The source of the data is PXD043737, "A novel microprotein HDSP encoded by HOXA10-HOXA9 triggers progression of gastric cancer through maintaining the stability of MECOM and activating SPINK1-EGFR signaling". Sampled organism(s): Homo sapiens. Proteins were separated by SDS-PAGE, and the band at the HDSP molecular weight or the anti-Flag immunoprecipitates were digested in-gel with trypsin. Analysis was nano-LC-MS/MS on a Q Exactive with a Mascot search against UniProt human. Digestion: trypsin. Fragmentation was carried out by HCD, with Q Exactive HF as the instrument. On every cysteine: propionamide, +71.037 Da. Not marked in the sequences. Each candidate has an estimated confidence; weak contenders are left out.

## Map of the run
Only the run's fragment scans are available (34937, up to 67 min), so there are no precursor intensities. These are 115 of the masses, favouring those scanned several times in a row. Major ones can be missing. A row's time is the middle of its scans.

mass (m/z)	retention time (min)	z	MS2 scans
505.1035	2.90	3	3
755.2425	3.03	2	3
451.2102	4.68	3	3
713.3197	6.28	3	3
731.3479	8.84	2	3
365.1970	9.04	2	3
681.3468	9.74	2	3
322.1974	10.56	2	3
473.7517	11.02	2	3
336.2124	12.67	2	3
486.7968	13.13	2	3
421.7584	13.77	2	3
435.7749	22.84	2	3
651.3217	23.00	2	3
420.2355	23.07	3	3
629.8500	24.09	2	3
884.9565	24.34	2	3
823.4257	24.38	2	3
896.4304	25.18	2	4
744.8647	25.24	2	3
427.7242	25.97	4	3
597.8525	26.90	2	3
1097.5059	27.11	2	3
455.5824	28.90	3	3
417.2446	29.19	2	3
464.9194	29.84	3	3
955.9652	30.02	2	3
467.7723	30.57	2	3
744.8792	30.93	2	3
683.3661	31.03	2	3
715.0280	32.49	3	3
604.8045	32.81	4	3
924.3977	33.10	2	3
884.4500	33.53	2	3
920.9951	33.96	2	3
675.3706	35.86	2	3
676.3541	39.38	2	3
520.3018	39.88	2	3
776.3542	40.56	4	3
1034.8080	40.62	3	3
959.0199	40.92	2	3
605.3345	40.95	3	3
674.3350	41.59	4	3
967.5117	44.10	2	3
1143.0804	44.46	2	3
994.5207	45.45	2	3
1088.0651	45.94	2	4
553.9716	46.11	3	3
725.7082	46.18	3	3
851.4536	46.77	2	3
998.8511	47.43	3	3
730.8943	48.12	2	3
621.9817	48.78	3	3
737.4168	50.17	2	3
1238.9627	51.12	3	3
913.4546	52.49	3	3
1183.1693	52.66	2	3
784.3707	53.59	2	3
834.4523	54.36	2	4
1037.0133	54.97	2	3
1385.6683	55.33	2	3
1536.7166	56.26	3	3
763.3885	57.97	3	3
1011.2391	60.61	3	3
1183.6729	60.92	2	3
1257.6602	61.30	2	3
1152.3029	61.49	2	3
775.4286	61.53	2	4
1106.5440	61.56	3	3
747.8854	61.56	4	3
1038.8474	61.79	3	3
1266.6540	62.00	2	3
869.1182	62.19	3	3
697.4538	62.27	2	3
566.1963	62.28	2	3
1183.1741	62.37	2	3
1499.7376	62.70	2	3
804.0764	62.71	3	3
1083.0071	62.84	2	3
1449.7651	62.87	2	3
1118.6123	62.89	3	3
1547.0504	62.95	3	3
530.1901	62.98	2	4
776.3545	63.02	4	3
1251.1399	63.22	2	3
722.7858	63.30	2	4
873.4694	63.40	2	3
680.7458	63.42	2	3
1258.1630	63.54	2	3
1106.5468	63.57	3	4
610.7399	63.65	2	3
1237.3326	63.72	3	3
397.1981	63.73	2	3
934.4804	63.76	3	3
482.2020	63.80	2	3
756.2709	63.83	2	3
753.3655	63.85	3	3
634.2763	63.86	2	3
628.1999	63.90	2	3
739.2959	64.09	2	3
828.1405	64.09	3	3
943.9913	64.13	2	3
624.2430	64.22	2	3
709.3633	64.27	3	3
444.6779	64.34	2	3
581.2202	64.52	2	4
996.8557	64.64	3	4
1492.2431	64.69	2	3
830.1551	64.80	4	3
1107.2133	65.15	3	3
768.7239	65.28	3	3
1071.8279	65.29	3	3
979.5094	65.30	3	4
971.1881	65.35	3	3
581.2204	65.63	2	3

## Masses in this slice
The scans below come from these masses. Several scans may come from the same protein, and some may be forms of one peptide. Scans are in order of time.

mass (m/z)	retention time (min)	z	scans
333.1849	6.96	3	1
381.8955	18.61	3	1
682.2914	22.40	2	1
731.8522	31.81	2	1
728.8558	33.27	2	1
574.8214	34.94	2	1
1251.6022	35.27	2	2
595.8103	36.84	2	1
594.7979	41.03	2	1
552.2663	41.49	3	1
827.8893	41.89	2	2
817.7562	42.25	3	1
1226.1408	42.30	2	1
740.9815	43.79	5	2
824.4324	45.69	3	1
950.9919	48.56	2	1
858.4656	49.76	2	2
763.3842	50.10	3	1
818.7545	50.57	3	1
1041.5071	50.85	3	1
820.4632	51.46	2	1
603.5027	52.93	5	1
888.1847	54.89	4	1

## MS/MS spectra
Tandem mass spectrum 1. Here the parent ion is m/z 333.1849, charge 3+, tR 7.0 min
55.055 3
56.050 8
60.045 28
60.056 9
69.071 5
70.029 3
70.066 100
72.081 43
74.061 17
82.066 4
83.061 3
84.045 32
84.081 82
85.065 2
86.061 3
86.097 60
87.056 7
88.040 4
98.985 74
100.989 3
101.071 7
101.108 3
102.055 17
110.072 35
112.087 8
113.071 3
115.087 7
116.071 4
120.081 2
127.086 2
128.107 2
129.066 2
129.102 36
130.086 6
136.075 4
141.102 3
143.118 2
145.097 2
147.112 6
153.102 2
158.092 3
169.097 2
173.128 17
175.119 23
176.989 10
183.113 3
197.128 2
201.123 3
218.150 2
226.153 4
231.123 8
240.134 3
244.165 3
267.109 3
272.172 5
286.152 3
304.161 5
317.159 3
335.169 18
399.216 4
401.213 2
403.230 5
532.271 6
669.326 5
Putative peptide: SIKHEVER
Reliability: very high, 99%
Source protein: Mitochondrial disaggregase (CLPB, Q9H078)
Peak annotations: a1 = 60.045, immonium V = 72.081, immonium E-18 = 84.045, immonium K-17 = 84.081, immonium L/I = 86.097, immonium K = 101.108, immonium E = 102.055, immonium H = 110.072, immonium R-17 = 112.087, y1-17 = 158.092, a2 = 173.128, y1 = 175.119, b2-18 = 183.113, b2 = 201.123, y2-18 = 286.152, y2 = 304.161, y5(2+) = 335.169, y6(2+) = 399.216, y3 = 403.230, y4 = 532.271, y5 = 669.326

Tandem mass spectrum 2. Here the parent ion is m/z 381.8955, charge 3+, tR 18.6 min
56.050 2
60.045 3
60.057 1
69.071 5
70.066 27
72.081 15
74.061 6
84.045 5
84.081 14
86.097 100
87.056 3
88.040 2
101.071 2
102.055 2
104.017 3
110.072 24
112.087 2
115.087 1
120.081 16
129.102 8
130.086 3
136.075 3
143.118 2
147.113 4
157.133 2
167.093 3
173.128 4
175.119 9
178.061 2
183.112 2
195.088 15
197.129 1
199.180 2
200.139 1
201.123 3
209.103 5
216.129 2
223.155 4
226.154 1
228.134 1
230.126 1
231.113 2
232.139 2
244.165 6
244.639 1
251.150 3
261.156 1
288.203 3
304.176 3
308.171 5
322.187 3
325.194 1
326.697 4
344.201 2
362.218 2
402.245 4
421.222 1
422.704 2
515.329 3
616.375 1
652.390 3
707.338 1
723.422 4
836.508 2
Putative peptide: IGHIAHLNLR
Reliability: very high, 99%
Source protein: tRNA (guanine(37)-N(1))-methyltransferase (TRMT5, Q32P41)
Peak annotations: immonium L/I = 86.097, immonium N = 87.056, immonium H = 110.072, immonium R-17 = 112.087, a2 = 143.118, internal GH-28 = 167.093, y1 = 175.119, internal GH = 195.088, internal LN-28 = 200.139, internal AH = 209.103, internal HI-28 = 223.155, internal LN = 228.134, internal HI = 251.150, y2 = 288.203, b3 = 308.171, internal HIA = 322.187, y8(3+) = 325.194, y5(2+) = 326.697, y9(3+) = 344.201, y6(2+) = 362.218, y3 = 402.245, y4 = 515.329, y5 = 652.390, y6 = 723.422, y7 = 836.508

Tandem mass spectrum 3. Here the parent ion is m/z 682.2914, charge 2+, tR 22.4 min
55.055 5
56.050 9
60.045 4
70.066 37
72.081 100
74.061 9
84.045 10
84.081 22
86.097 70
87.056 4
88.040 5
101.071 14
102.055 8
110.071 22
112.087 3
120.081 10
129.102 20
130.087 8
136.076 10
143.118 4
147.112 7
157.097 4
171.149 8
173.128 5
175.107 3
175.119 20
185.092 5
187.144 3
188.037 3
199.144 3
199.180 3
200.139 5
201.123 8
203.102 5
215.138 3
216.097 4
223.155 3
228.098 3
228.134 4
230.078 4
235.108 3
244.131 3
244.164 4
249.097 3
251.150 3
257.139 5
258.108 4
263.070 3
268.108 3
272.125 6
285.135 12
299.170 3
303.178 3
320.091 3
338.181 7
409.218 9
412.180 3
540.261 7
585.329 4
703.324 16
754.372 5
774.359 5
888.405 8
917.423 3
Putative peptide: VGDGM(+15.99)NAYMAYR
Reliability: very high, 99%
Source protein: Sorting nexin-2 (SNX2, O60749)
Peak annotations: immonium V = 72.081, immonium N = 87.056, immonium D = 88.040, immonium R-17 = 112.087, a2 = 129.102, immonium Y = 136.076, b2 = 157.097, y1 = 175.119, internal GDG = 230.078, a3 = 244.131, b3 = 272.125, internal DGM(+15.99) = 320.091, y2 = 338.181, y3 = 409.218, b5-64 = 412.180, y4 = 540.261, y5 = 703.324, y6 = 774.359, y7 = 888.405

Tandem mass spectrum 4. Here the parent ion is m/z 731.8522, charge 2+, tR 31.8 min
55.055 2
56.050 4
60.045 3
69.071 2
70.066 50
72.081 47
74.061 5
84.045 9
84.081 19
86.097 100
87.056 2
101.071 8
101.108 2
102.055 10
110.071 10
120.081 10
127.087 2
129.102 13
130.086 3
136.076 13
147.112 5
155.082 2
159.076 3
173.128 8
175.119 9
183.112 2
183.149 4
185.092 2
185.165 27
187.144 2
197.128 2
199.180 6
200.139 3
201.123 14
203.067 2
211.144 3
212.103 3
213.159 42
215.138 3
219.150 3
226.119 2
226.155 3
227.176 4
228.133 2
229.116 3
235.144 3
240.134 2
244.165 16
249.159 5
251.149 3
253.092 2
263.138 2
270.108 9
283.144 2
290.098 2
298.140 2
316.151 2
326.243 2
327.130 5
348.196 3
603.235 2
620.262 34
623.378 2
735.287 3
Putative peptide: VLISDSLDPCCR
Reliability: high, 90%
Source protein: D-3-phosphoglycerate dehydrogenase (PHGDH, O43175)
Peak annotations: immonium S = 60.045, immonium P = 70.066, immonium V = 72.081, immonium L/I = 86.097, internal IS-28 = 173.128, y1 = 175.119, internal IS-18 = 183.112, a2 = 185.165, internal LI-28 = 199.180, internal IS = 201.123, internal SD = 203.067, b2 = 213.159, internal LI = 227.176, internal LD = 229.116, internal SDS = 290.098, internal ISD-18 = 298.140, internal ISD = 316.151, b3 = 326.243, y4-17 = 603.235, y4 = 620.262, y5 = 735.287

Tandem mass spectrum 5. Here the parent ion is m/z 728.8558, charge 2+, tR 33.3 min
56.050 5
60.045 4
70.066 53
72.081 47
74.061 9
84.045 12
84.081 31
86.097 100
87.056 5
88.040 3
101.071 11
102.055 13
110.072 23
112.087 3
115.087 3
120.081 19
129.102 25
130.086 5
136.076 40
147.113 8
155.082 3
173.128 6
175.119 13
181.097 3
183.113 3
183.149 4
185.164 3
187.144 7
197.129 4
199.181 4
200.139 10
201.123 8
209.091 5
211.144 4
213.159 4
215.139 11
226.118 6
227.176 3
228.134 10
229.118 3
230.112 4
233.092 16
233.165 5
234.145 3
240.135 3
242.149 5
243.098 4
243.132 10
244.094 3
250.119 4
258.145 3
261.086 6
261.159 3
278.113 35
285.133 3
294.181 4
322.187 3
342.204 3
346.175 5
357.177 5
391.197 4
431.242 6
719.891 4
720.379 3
Putative peptide: YNLELTYEHFK
Reliability: very high, 98%
Source protein: tRNA (guanine(37)-N(1))-methyltransferase (TRMT5, Q32P41)
Peak annotations: immonium T = 74.061, immonium E-18 = 84.045, immonium K-17 = 84.081, immonium L/I = 86.097, immonium N = 87.056, immonium E = 102.055, immonium H = 110.072, immonium F = 120.081, y1-18 = 129.102, y1-17 = 130.086, immonium Y = 136.076, y1 = 147.113, a2 = 250.119, b2-17 = 261.086, b2 = 278.113, y2 = 294.181, internal NLE = 357.177, b3 = 391.197, y3 = 431.242

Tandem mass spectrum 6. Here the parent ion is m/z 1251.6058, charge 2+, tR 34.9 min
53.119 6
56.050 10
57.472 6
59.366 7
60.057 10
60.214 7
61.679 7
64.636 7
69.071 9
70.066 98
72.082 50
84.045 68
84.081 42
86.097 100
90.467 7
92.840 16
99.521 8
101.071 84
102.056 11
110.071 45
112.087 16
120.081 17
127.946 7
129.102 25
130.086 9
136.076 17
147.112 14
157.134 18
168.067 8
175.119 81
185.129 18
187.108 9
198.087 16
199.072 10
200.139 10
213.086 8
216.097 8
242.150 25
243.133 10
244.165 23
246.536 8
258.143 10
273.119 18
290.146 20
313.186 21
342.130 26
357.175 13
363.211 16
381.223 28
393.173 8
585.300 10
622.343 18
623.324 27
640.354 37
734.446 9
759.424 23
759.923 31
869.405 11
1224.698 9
Putative peptide: ALQSGQCAGAALDVFTEEPPRDR
Reliability: high, 90%
Source protein: D-3-phosphoglycerate dehydrogenase (PHGDH, O43175)
Peak annotations: immonium P = 70.066, immonium V = 72.082, immonium E-18 = 84.045, immonium L/I = 86.097, immonium Q = 101.071, immonium E = 102.056, immonium R-17 = 112.087, immonium F = 120.081, a2 = 157.134, y1 = 175.119, b2 = 185.129, internal QS-18 = 198.087, internal QS = 216.097, internal LQ = 242.150, y2-17 = 273.119, y2 = 290.146, b3 = 313.186, b6 = 585.300, y5-18 = 622.343, y5-17 = 623.324, y5 = 640.354

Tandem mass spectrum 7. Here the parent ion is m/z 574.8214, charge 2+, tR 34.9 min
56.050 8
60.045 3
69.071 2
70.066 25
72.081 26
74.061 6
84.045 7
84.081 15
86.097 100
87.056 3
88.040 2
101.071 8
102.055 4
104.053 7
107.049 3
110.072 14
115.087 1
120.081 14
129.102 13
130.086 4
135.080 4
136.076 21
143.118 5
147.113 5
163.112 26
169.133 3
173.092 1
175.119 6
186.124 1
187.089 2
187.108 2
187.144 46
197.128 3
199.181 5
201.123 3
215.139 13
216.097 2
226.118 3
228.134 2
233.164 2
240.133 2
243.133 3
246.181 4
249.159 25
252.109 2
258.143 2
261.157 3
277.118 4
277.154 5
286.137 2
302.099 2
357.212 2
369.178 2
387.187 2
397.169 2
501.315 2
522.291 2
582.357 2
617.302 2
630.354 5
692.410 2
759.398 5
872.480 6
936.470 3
Putative peptide: YIIEELNVR
Reliability: moderate, 70%
Source protein: Isoleucine--tRNA ligase, cytoplasmic (IARS1, P41252), if the peptide is right
Peak annotations: immonium V = 72.081, immonium E-18 = 84.045, immonium L/I = 86.097, immonium N = 87.056, immonium E = 102.055, immonium Y = 136.076, y1 = 175.119, a2 = 249.159, b2 = 277.154, y4 = 501.315, y5 = 630.354, y6 = 759.398, y7 = 872.480

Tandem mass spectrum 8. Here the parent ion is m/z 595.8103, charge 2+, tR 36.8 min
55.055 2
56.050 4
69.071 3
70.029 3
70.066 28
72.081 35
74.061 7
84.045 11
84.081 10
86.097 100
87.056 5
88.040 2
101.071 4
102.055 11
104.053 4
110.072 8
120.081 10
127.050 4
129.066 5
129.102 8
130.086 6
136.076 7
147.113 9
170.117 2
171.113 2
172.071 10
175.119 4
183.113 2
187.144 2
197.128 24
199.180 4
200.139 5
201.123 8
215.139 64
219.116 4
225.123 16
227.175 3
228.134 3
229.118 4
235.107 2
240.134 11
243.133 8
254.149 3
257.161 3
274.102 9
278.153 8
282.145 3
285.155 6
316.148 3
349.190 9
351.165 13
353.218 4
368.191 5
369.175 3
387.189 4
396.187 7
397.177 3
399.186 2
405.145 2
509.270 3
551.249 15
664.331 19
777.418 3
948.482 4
Putative peptide: EIGNIISDAMK
Reliability: very high, 99%
Source protein: 60 kDa heat shock protein, mitochondrial (HSPD1, P10809)
Peak annotations: immonium E-18 = 84.045, immonium K-17 = 84.081, immonium L/I = 86.097, immonium N = 87.056, immonium D = 88.040, a1 = 102.055, immonium M = 104.053, y1-18 = 129.102, y1-17 = 130.086, y1 = 147.113, internal IG = 171.113, internal GN = 172.071, internal IS-18 = 183.113, internal II-28 = 199.180, internal NI-28 = 200.139, internal IS = 201.123, a2 = 215.139, b2-18 = 225.123, internal II = 227.175, internal NI = 228.134, b2 = 243.133, internal SDA = 274.102, y2 = 278.153, b3-18 = 282.145, internal IGN = 285.155, internal ISD = 316.148, y3 = 349.190, internal ISDA = 387.189, b4-18 = 396.187, internal SDAM = 405.145, b5-18 = 509.270, y5 = 551.249, y6 = 664.331, y7 = 777.418, y9 = 948.482

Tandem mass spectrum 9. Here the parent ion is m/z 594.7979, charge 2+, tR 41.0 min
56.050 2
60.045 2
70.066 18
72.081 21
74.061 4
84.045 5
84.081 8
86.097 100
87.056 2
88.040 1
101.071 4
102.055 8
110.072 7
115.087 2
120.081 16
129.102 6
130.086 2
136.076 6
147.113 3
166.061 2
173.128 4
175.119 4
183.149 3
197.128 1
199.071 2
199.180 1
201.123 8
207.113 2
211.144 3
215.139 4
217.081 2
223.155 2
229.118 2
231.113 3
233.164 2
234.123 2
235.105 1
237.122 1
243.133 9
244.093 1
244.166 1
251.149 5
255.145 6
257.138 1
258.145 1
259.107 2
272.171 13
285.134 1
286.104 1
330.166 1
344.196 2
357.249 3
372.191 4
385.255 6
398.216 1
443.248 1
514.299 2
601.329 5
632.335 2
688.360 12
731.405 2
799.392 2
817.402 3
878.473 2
Putative peptide: (-17.03)-QFLESSELPR
Reliability: very high, 99%
Source protein: Sorting nexin-2 (SNX2, O60749)
Peak annotations: immonium S = 60.045, immonium P = 70.066, a1 = 84.045, immonium L/I = 86.097, immonium Q = 101.071, immonium E = 102.055, immonium F = 120.081, y1 = 175.119, internal LP-28 = 183.149, internal ES-18 = 199.071, internal LP = 211.144, internal LE-28 = 215.139, internal ES = 217.081, a2 = 231.113, internal LE = 243.133, y2-17 = 255.145, b2 = 259.107, y2 = 272.171, internal LES = 330.166, a3 = 344.196, b3 = 372.191, y3 = 385.255, y4 = 514.299, y5 = 601.329, y6 = 688.360, y7-18 = 799.392, y7 = 817.402

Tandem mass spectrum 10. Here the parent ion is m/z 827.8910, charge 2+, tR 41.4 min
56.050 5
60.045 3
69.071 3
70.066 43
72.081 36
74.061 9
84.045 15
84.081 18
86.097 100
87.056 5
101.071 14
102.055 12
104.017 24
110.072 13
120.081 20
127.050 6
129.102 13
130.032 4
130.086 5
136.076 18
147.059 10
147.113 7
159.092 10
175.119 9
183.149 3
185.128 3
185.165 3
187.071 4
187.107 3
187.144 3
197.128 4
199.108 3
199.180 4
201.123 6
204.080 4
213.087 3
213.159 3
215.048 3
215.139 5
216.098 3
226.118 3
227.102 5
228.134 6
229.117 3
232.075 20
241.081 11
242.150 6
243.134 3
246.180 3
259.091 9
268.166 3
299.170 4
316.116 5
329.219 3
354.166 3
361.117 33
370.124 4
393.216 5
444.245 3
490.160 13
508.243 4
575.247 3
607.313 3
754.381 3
Putative peptide: CGEEIAVQFVDM(+15.99)VK
Reliability: very high, 99%
Source protein: D-3-phosphoglycerate dehydrogenase (PHGDH, O43175)
Peak annotations: immonium V = 72.081, immonium E-18 = 84.045, immonium K-17 = 84.081, immonium L/I = 86.097, immonium Q = 101.071, immonium E = 102.055, immonium F = 120.081, y1-18 = 129.102, y1-17 = 130.086, a1 = 147.059, y1 = 147.113, internal IA = 185.128, internal GE = 187.071, a2 = 204.080, internal EI-28 = 215.139, internal VQ = 228.134, b2 = 232.075, internal EE-18 = 241.081, internal EI = 243.134, y2 = 246.180, internal EE = 259.091, internal AVQ = 299.170, y3-64 = 329.219, b3 = 361.117, y3 = 393.216, y4-64 = 444.245, b4 = 490.160, y4 = 508.243, y5 = 607.313, y6 = 754.381

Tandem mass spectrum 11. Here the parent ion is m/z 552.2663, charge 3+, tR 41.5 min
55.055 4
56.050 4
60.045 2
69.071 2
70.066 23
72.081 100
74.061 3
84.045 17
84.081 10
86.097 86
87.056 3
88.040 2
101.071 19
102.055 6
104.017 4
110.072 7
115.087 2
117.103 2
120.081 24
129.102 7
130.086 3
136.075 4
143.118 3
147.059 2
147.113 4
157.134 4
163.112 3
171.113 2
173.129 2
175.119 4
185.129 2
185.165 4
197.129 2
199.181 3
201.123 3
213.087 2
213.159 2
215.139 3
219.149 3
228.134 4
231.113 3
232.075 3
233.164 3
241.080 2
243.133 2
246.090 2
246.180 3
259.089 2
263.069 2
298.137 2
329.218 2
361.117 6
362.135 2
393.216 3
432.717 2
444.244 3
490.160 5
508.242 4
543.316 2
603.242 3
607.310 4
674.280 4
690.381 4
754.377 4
Same neutral mass as scan 10, at another charge and at about the same time. Recurring here: that scan's b3, b4, y1, y2, y3, y4, y5 and y6.
Putative peptide: CGEEIAVQFVDM(+15.99)VK
Reliability: very high, 99%
Source protein: D-3-phosphoglycerate dehydrogenase (PHGDH, O43175)
Peak annotations: immonium V = 72.081, y1(2+) = 74.061, immonium E-18 = 84.045, immonium K-17 = 84.081, immonium L/I = 86.097, immonium D = 88.040, immonium Q = 101.071, immonium E = 102.055, immonium F = 120.081, y1-18 = 129.102, y1-17 = 130.086, internal AV-28 = 143.118, a1 = 147.059, y1 = 147.113, internal IA-28 = 157.134, internal AV = 171.113, internal IA = 185.129, internal EI-28 = 215.139, internal VQ = 228.134, b2 = 232.075, internal EE-18 = 241.080, internal EI = 243.133, y2 = 246.180, internal EE = 259.089, internal DM(+15.99) = 263.069, y3-64 = 329.218, b3 = 361.117, internal VDM(+15.99) = 362.135, y3 = 393.216, y7-18(2+) = 432.717, y4-64 = 444.244, b4 = 490.160, y4 = 508.242, y5-64 = 543.316, b5 = 603.242, y5 = 607.310, b6 = 674.280, y6-64 = 690.381, y6 = 754.377

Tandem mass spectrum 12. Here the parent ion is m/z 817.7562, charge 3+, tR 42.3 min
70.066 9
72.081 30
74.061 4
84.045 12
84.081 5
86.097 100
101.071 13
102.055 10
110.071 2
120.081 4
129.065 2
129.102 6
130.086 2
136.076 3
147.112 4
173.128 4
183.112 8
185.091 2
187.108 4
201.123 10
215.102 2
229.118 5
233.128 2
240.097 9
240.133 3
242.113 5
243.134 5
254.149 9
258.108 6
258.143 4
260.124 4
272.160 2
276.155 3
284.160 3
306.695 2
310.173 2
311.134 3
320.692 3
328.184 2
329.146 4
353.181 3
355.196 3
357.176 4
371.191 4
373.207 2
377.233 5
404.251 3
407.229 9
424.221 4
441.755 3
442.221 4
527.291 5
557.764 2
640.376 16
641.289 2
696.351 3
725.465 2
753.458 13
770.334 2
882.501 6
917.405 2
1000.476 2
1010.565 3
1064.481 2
Putative peptide: RIQEIIEQLDVTTSEYEKEK
Reliability: very high, 99%
Source protein: 60 kDa heat shock protein, mitochondrial (HSPD1, P10809)
Peak annotations: immonium V = 72.081, y1(2+) = 74.061, immonium E-18 = 84.045, immonium K-17 = 84.081, immonium L/I = 86.097, immonium Q = 101.071, immonium E = 102.055, y1-18 = 129.102, y1-17 = 130.086, immonium Y = 136.076, y1 = 147.112, internal VT-28 = 173.128, internal VT-18 = 183.112, internal DV-28 = 187.108, internal VT = 201.123, internal DV = 215.102, internal LD = 229.118, internal QE-18 = 240.097, internal EI = 243.134, internal QE = 258.108, y2-18 = 258.143, y2 = 276.155, b5(2+) = 320.692, internal LDV = 328.184, internal IQE-18 = 353.181, internal QLD = 357.176, internal IQE = 371.191, b6(2+) = 377.233, y3 = 404.251, b7(2+) = 441.755, b4 = 527.291, y9(2+) = 557.764, b5 = 640.376, y5 = 696.351, a6 = 725.465, b6 = 753.458, b7 = 882.501, b8 = 1010.565

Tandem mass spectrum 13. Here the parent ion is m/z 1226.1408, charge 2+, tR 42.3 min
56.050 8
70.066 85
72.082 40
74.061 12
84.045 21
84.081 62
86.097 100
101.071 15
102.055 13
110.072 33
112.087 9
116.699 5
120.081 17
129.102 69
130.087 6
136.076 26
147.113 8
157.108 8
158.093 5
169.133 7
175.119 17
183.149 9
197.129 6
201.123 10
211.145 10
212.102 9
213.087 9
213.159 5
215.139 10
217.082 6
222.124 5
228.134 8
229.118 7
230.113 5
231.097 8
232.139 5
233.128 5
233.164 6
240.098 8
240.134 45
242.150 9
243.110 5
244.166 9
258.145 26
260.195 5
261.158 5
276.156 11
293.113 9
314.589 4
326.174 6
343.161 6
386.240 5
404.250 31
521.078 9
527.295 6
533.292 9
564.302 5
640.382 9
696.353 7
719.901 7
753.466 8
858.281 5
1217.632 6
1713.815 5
The same neutral mass as scan 12, at another charge and at about the same time. Shared peaks include scan 12's b4, b5, b6, y1, y2, y3 and y5.
Putative peptide: RIQEIIEQLDVTTSEYEKEK
Reliability: high, 90%
Source protein: 60 kDa heat shock protein, mitochondrial (HSPD1, P10809)
Peak annotations: immonium V = 72.082, immonium T = 74.061, immonium E-18 = 84.045, immonium K-17 = 84.081, immonium L/I = 86.097, immonium Q = 101.071, immonium E = 102.055, immonium R-17 = 112.087, y1-18 = 129.102, y1-17 = 130.087, immonium Y = 136.076, y1 = 147.113, y2-18 = 258.145, y2 = 276.156, y3-18 = 386.240, y3 = 404.250, b4 = 527.295, y4 = 533.292, b5 = 640.382, y5 = 696.353, b12(2+) = 719.901, b6 = 753.466, prec-17(2+) = 1217.632

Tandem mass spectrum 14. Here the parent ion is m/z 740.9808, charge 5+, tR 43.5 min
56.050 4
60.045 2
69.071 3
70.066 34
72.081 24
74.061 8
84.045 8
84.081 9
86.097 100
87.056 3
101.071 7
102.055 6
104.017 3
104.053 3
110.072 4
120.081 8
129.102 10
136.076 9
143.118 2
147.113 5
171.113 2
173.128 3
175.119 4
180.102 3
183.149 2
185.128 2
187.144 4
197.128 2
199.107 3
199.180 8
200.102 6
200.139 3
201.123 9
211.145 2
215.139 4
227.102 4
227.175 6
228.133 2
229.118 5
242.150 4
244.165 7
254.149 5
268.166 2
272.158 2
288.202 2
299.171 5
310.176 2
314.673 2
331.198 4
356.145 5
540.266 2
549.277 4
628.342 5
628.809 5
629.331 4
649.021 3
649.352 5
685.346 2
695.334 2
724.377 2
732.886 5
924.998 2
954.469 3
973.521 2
Putative peptide: no confident match

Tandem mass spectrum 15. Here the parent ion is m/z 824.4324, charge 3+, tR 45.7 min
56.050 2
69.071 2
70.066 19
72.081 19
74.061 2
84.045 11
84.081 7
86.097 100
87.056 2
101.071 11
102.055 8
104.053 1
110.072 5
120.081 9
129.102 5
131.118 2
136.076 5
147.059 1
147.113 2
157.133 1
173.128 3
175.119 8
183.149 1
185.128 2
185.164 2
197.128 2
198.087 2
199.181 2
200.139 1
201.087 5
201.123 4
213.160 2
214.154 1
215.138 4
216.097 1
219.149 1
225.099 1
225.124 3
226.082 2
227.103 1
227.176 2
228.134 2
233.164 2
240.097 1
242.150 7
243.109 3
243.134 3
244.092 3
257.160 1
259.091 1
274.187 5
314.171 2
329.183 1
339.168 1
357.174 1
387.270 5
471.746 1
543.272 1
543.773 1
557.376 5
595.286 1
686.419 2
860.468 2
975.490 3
Putative peptide: QNLSKEELIAELQDCEGLIVR
Reliability: high, 90%
Source protein: D-3-phosphoglycerate dehydrogenase (PHGDH, O43175)
Peak annotations: immonium V = 72.081, immonium E-18 = 84.045, immonium K-17 = 84.081, immonium L/I = 86.097, immonium N = 87.056, a1 = 101.071, immonium E = 102.055, internal IA-28 = 157.133, internal LS-28 = 173.128, y1 = 175.119, internal IA = 185.128, internal IV-28 = 185.164, internal LI-28 = 199.181, internal NL-28 = 200.139, internal AE = 201.087, internal LS = 201.123, internal IV = 213.160, internal LQ-28 = 214.154, internal EL-28 = 215.138, internal QD-28 = 216.097, b2-18 = 225.099, internal EL-18 = 225.124, b2-17 = 226.082, internal LI = 227.176, internal NL = 228.134, internal LQ = 242.150, b2 = 243.109, internal EL = 243.134, internal QD = 244.092, y2-17 = 257.160, internal EE = 259.091, y2 = 274.187, internal IAE = 314.171, b3-17 = 339.168, internal LQD = 357.174, y3 = 387.270, b8(2+) = 471.746, y9-18(2+) = 543.272, y9-18(2+) 13C = 543.773, y5 = 557.376, y6 = 686.419, y7 = 860.468, y8 = 975.490

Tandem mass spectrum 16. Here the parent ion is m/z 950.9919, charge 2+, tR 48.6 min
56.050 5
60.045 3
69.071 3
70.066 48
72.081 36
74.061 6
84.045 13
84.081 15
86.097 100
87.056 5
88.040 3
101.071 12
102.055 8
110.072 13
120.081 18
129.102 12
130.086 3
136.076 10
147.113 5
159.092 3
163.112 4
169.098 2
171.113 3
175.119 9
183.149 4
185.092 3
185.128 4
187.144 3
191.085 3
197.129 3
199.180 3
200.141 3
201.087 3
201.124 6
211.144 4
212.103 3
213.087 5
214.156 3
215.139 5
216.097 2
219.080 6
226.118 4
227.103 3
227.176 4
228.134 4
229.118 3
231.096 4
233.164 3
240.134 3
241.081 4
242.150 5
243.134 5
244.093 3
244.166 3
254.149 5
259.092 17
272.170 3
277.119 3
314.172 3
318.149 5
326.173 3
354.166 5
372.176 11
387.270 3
Putative peptide: EELIAELQDCEGLIVR
Reliability: high, 85%
Source protein: D-3-phosphoglycerate dehydrogenase (PHGDH, O43175)
Peak annotations: immonium V = 72.081, immonium E-18 = 84.045, immonium L/I = 86.097, immonium D = 88.040, immonium Q = 101.071, a1 = 102.055, y1 = 175.119, a2 = 231.096, b2-18 = 241.081, b2 = 259.092, internal IAE = 314.172, b3-18 = 354.166, b3 = 372.176, y3 = 387.270

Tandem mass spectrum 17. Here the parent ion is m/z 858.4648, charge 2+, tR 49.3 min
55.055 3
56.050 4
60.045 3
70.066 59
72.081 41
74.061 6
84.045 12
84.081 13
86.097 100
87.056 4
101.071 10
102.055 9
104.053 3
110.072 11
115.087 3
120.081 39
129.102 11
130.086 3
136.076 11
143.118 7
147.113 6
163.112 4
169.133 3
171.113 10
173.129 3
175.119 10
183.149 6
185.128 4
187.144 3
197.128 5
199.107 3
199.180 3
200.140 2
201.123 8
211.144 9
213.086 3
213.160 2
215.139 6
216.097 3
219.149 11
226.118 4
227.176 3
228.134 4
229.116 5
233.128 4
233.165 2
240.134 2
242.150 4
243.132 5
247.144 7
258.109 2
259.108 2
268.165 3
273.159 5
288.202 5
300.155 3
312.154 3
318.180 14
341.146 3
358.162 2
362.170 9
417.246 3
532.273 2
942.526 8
Putative peptide: AVFVDLEPTVIDEIR
Reliability: very high, 98%
Source protein: Tubulin alpha-4A chain (TUBA4A, P68366)
Peak annotations: immonium P = 70.066, immonium V = 72.081, immonium T = 74.061, immonium E-18 = 84.045, immonium L/I = 86.097, immonium E = 102.055, immonium F = 120.081, a2 = 143.118, b2 = 171.113, internal TV-28 = 173.129, y1 = 175.119, internal PT = 199.107, internal TV = 201.123, internal VI = 213.160, internal LE-28 = 215.139, internal VF-28 = 219.149, internal DL = 229.116, internal LE = 243.132, internal VF = 247.144, y2 = 288.202, b3 = 318.180, internal DLE = 358.162, internal FVD = 362.170, b4 = 417.246, b5 = 532.273, y8 = 942.526

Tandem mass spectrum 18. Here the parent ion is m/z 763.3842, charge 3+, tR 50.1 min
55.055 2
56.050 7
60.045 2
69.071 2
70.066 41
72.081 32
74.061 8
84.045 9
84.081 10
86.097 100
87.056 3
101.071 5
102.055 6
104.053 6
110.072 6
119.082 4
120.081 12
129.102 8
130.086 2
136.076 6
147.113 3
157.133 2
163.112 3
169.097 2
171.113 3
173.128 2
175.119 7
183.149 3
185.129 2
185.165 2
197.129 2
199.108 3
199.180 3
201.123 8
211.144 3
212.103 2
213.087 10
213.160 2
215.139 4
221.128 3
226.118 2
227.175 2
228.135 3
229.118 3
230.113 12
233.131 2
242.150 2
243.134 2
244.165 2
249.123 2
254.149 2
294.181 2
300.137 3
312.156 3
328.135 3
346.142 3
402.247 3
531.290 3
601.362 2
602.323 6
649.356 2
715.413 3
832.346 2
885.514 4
Putative peptide: TQTSDPAMLPTM(+15.99)IGLLAEAGVR
Reliability: moderate, 80%
Competing matches: TQTSDPAM(+15.99)LPTMIGLLAEAGVR (very low, 5%)
The site of the modification is ambiguous.
Source protein: D-3-phosphoglycerate dehydrogenase (PHGDH, O43175)
Peak annotations, taking the likeliest candidate: immonium S = 60.045, immonium P = 70.066, immonium V = 72.081, a1 = 74.061, immonium E-18 = 84.045, immonium L/I = 86.097, immonium Q = 101.071, immonium E = 102.055, immonium M = 104.053, internal LA-28 = 157.133, internal PA = 169.097, internal IG = 171.113, y1 = 175.119, internal LP-28 = 183.149, internal LA = 185.129, internal PT = 199.108, internal LL-28 = 199.180, internal LP = 211.144, b2-18 = 212.103, b2-17 = 213.087, internal LL = 227.175, internal AGV = 228.135, b2 = 230.113, internal PAM = 300.137, internal PTM(+15.99)-18 = 328.135, internal PTM(+15.99) = 346.142, y4 = 402.247, y5 = 531.290, y6 = 602.323, y7 = 715.413, b8 = 832.346, y9 = 885.514

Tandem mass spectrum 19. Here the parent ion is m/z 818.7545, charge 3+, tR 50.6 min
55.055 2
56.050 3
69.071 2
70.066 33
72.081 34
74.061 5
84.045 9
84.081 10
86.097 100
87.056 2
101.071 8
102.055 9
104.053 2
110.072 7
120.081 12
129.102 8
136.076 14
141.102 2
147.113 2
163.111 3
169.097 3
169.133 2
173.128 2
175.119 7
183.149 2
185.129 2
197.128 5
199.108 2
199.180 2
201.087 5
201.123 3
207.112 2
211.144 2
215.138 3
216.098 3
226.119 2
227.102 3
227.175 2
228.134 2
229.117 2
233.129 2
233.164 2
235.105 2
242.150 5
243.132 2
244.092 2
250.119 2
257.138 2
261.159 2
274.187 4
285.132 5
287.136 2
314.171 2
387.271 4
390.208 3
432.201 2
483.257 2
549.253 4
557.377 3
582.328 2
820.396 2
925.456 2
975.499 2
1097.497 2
Relative to scan 15, the neutral mass is about 17.03 Da lighter. Shared peaks include scan 15's y1, y2, y3, y5 and y8.
Putative peptide: (-17.03)-QNLSKEELIAELQDCEGLIVR
Reliability: high, 90%
Source protein: D-3-phosphoglycerate dehydrogenase (PHGDH, O43175)
Peak annotations: immonium V = 72.081, a1 = 84.045, immonium K-17 = 84.081, immonium L/I = 86.097, immonium N = 87.056, immonium Q = 101.071, immonium E = 102.055, internal LS-28 = 173.128, y1 = 175.119, internal IA = 185.129, internal LI-28 = 199.180, internal AE = 201.087, internal LS = 201.123, internal EL-28 = 215.138, internal QD-28 = 216.098, internal LI = 227.175, internal NL = 228.134, internal LQ = 242.150, internal EL = 243.132, internal QD = 244.092, y2 = 274.187, internal IAE = 314.171, y3 = 387.271, y5 = 557.377, b8 = 925.456, y8 = 975.499

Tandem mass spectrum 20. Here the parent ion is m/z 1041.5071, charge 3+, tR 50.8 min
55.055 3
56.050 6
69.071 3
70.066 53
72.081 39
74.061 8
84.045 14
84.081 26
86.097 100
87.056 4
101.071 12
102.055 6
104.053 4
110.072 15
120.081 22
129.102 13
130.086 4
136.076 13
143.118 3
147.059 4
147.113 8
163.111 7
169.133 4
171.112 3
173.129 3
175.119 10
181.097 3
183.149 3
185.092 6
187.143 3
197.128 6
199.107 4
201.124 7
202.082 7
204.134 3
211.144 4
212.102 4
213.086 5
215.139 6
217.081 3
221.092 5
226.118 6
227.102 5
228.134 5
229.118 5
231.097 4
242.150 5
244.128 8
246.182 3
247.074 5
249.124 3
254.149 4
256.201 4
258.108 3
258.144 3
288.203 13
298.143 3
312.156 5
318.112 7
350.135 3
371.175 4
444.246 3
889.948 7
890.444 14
Putative peptide: not identified

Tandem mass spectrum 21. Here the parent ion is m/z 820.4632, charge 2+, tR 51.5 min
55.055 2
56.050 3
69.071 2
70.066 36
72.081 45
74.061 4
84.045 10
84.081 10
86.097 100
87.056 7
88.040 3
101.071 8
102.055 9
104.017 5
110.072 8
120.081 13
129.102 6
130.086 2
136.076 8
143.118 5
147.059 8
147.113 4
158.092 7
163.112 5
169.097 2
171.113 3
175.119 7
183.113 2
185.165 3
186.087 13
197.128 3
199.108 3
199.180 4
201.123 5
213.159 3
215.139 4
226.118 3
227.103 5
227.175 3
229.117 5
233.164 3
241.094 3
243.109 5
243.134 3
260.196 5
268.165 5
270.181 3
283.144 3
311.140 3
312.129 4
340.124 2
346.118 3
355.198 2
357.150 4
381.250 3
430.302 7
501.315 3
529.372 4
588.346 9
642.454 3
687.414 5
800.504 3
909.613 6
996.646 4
Putative peptide: NAGNCLSPAVIVGLLK
Reliability: very high, 99%
Source protein: D-3-phosphoglycerate dehydrogenase (PHGDH, O43175)
Peak annotations: immonium P = 70.066, immonium V = 72.081, immonium K-17 = 84.081, immonium L/I = 86.097, a1 = 87.056, y1-18 = 129.102, y1-17 = 130.086, internal AV-28 = 143.118, y1 = 147.113, a2 = 158.092, internal PA = 169.097, internal AV = 171.113, internal LS-18 = 183.113, internal VI-28 = 185.165, b2 = 186.087, internal LL-28 = 199.180, internal LS = 201.123, internal VI = 213.159, internal LL = 227.175, b3 = 243.109, y2 = 260.196, internal PAV = 268.165, internal IVG = 270.181, b4-17 = 340.124, internal GNC = 346.118, internal SPAV = 355.198, b4 = 357.150, internal PAVI = 381.250, y4 = 430.302, y5 = 529.372, y6 = 642.454, y9 = 909.613, y10 = 996.646

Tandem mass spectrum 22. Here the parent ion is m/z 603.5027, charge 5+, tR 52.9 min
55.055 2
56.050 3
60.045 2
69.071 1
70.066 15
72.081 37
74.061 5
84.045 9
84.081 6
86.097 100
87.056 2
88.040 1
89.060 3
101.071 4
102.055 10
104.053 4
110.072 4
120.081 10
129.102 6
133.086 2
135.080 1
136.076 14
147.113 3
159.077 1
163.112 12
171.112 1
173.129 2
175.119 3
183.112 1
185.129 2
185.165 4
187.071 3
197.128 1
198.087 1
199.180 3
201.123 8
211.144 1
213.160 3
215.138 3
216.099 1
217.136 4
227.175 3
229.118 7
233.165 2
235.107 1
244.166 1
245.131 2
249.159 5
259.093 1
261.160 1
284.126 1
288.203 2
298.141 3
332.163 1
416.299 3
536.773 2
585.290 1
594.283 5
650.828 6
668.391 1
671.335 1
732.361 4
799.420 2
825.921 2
Putative peptide: VEESGEHVILGTGELYLDCVMHDLRK
Reliability: high, 90%
Source protein: 116 kDa U5 small nuclear ribonucleoprotein component (EFTUD2, Q15029)
Peak annotations: immonium S = 60.045, immonium V = 72.081, y1(2+) = 74.061, immonium E-18 = 84.045, immonium K-17 = 84.081, immonium L/I = 86.097, immonium D = 88.040, immonium E = 102.055, immonium M = 104.053, immonium H = 110.072, y1-18 = 129.102, immonium Y = 136.076, y1 = 147.113, internal GT = 159.077, internal LG = 171.112, internal VI-28 = 185.165, internal GE = 187.071, internal GTG-18 = 198.087, internal IL-28 = 199.180, a2 = 201.123, internal VI = 213.160, internal GTG = 216.099, internal IL = 227.175, b2 = 229.118, internal EE = 259.093, y3 = 416.299, y8(2+) = 536.773, y9(2+) = 594.283, y10(2+) = 650.828, y11(2+) = 732.361, y6 = 799.420

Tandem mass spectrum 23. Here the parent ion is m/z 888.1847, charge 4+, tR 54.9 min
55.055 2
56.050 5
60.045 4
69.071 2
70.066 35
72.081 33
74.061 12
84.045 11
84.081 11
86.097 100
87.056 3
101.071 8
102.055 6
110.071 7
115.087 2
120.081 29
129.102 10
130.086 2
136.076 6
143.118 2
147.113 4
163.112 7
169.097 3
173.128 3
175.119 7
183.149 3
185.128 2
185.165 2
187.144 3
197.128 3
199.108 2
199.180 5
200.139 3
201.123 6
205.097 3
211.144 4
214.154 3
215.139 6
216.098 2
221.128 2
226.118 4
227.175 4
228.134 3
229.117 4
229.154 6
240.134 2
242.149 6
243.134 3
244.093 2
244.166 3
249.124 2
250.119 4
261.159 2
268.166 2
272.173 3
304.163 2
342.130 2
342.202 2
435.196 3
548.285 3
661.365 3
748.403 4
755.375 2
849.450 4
Putative peptide: KLSDQCTGLQGFLVFHSFGGGTGSGFTSLLMER picked at isotope +1
Reliability: low, 40%
Competing matches: KLSDQCTGLQ(+0.98)GFLVFHSFGGGTGSGFTSLLMER (very low, 10%); KLSDQ(+0.98)CTGLQGFLVFHSFGGGTGSGFTSLLMER (very low, 10%)
Deamidation and a 13C precursor both add about 1 Da.
Source protein: Tubulin alpha-4A chain (TUBA4A, P68366), if the peptide is right
Peak annotations, taking the likeliest candidate: immonium S = 60.045, immonium V = 72.081, immonium T = 74.061, immonium E-18 = 84.045, immonium K-17 = 84.081, immonium L/I = 86.097, immonium Q = 101.071, immonium E = 102.055, immonium H = 110.071, immonium F = 120.081, internal LS-28 = 173.128, y1 = 175.119, internal LL-28 = 199.180, internal LS = 201.123, internal GF = 205.097, internal LQ-28 = 214.154, internal GGT = 216.098, internal FT-28 = 221.128, internal LL = 227.175, internal LQ = 242.149, internal DQ = 244.093, internal FT = 249.124, internal FL = 261.159, y2 = 304.163, y3 = 435.196, y4 = 548.285, y5 = 661.365, y6 = 748.403, y7 = 849.450

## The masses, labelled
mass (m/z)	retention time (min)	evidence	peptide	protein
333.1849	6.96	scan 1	SIKHEVER	CLPB
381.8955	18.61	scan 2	IGHIAHLNLR	TRMT5
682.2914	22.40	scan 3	VGDGM(+15.99)NAYMAYR	SNX2
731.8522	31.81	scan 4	VLISDSLDPCCR	PHGDH
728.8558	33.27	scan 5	YNLELTYEHFK	TRMT5
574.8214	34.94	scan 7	YIIEELNVR (uncertain)	IARS1, if the peptide is right
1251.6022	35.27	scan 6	ALQSGQCAGAALDVFTEEPPRDR	PHGDH
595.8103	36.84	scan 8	EIGNIISDAMK	HSPD1
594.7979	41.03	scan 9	(-17.03)-QFLESSELPR	SNX2
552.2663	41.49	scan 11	CGEEIAVQFVDM(+15.99)VK	PHGDH
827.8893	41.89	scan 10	CGEEIAVQFVDM(+15.99)VK	PHGDH
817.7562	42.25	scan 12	RIQEIIEQLDVTTSEYEKEK	HSPD1
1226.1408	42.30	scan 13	RIQEIIEQLDVTTSEYEKEK	HSPD1
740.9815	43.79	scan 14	unknown	-
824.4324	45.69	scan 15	QNLSKEELIAELQDCEGLIVR	PHGDH
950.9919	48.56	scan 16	EELIAELQDCEGLIVR	PHGDH
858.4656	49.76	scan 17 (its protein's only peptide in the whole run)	AVFVDLEPTVIDEIR	TUBA4A (rests on one peptide)
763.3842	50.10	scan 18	TQTSDPAMLPTM(+15.99)IGLLAEAGVR (site uncertain)	PHGDH
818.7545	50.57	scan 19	(-17.03)-QNLSKEELIAELQDCEGLIVR	PHGDH
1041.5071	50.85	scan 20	unknown	-
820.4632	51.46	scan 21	NAGNCLSPAVIVGLLK	PHGDH
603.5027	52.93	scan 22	VEESGEHVILGTGELYLDCVMHDLRK	EFTUD2
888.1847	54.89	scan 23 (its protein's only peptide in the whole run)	KLSDQCTGLQGFLVFHSFGGGTGSGFTSLLMER picked at isotope +1 (only a guess)	TUBA4A, if the peptide is right (rests on one peptide)

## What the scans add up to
- Scans 2 and 5: 2 peptides of tRNA (guanine(37)-N(1))-methyltransferase (TRMT5, Q32P41). These scans cover residues 171-181 and 203-212 of its 509 residues.
- Scans 3 and 9: 2 peptides of Sorting nexin-2 (SNX2, O60749). These scans cover residues 152-163 and 260-269 of its 519 residues.
- Scans 4, 6, 10, 11, 15, 16, 18, 19 and 21: 7 peptides of D-3-phosphoglycerate dehydrogenase (PHGDH, O43175). These scans cover residues 9-20, 34-54, 248-270, 295-308, 365-380 and 470-491 of its 533 residues.
- Scans 8, 12 and 13: 2 peptides of 60 kDa heat shock protein, mitochondrial (HSPD1, P10809). These scans cover residues 181-191 and 370-389 of its 573 residues.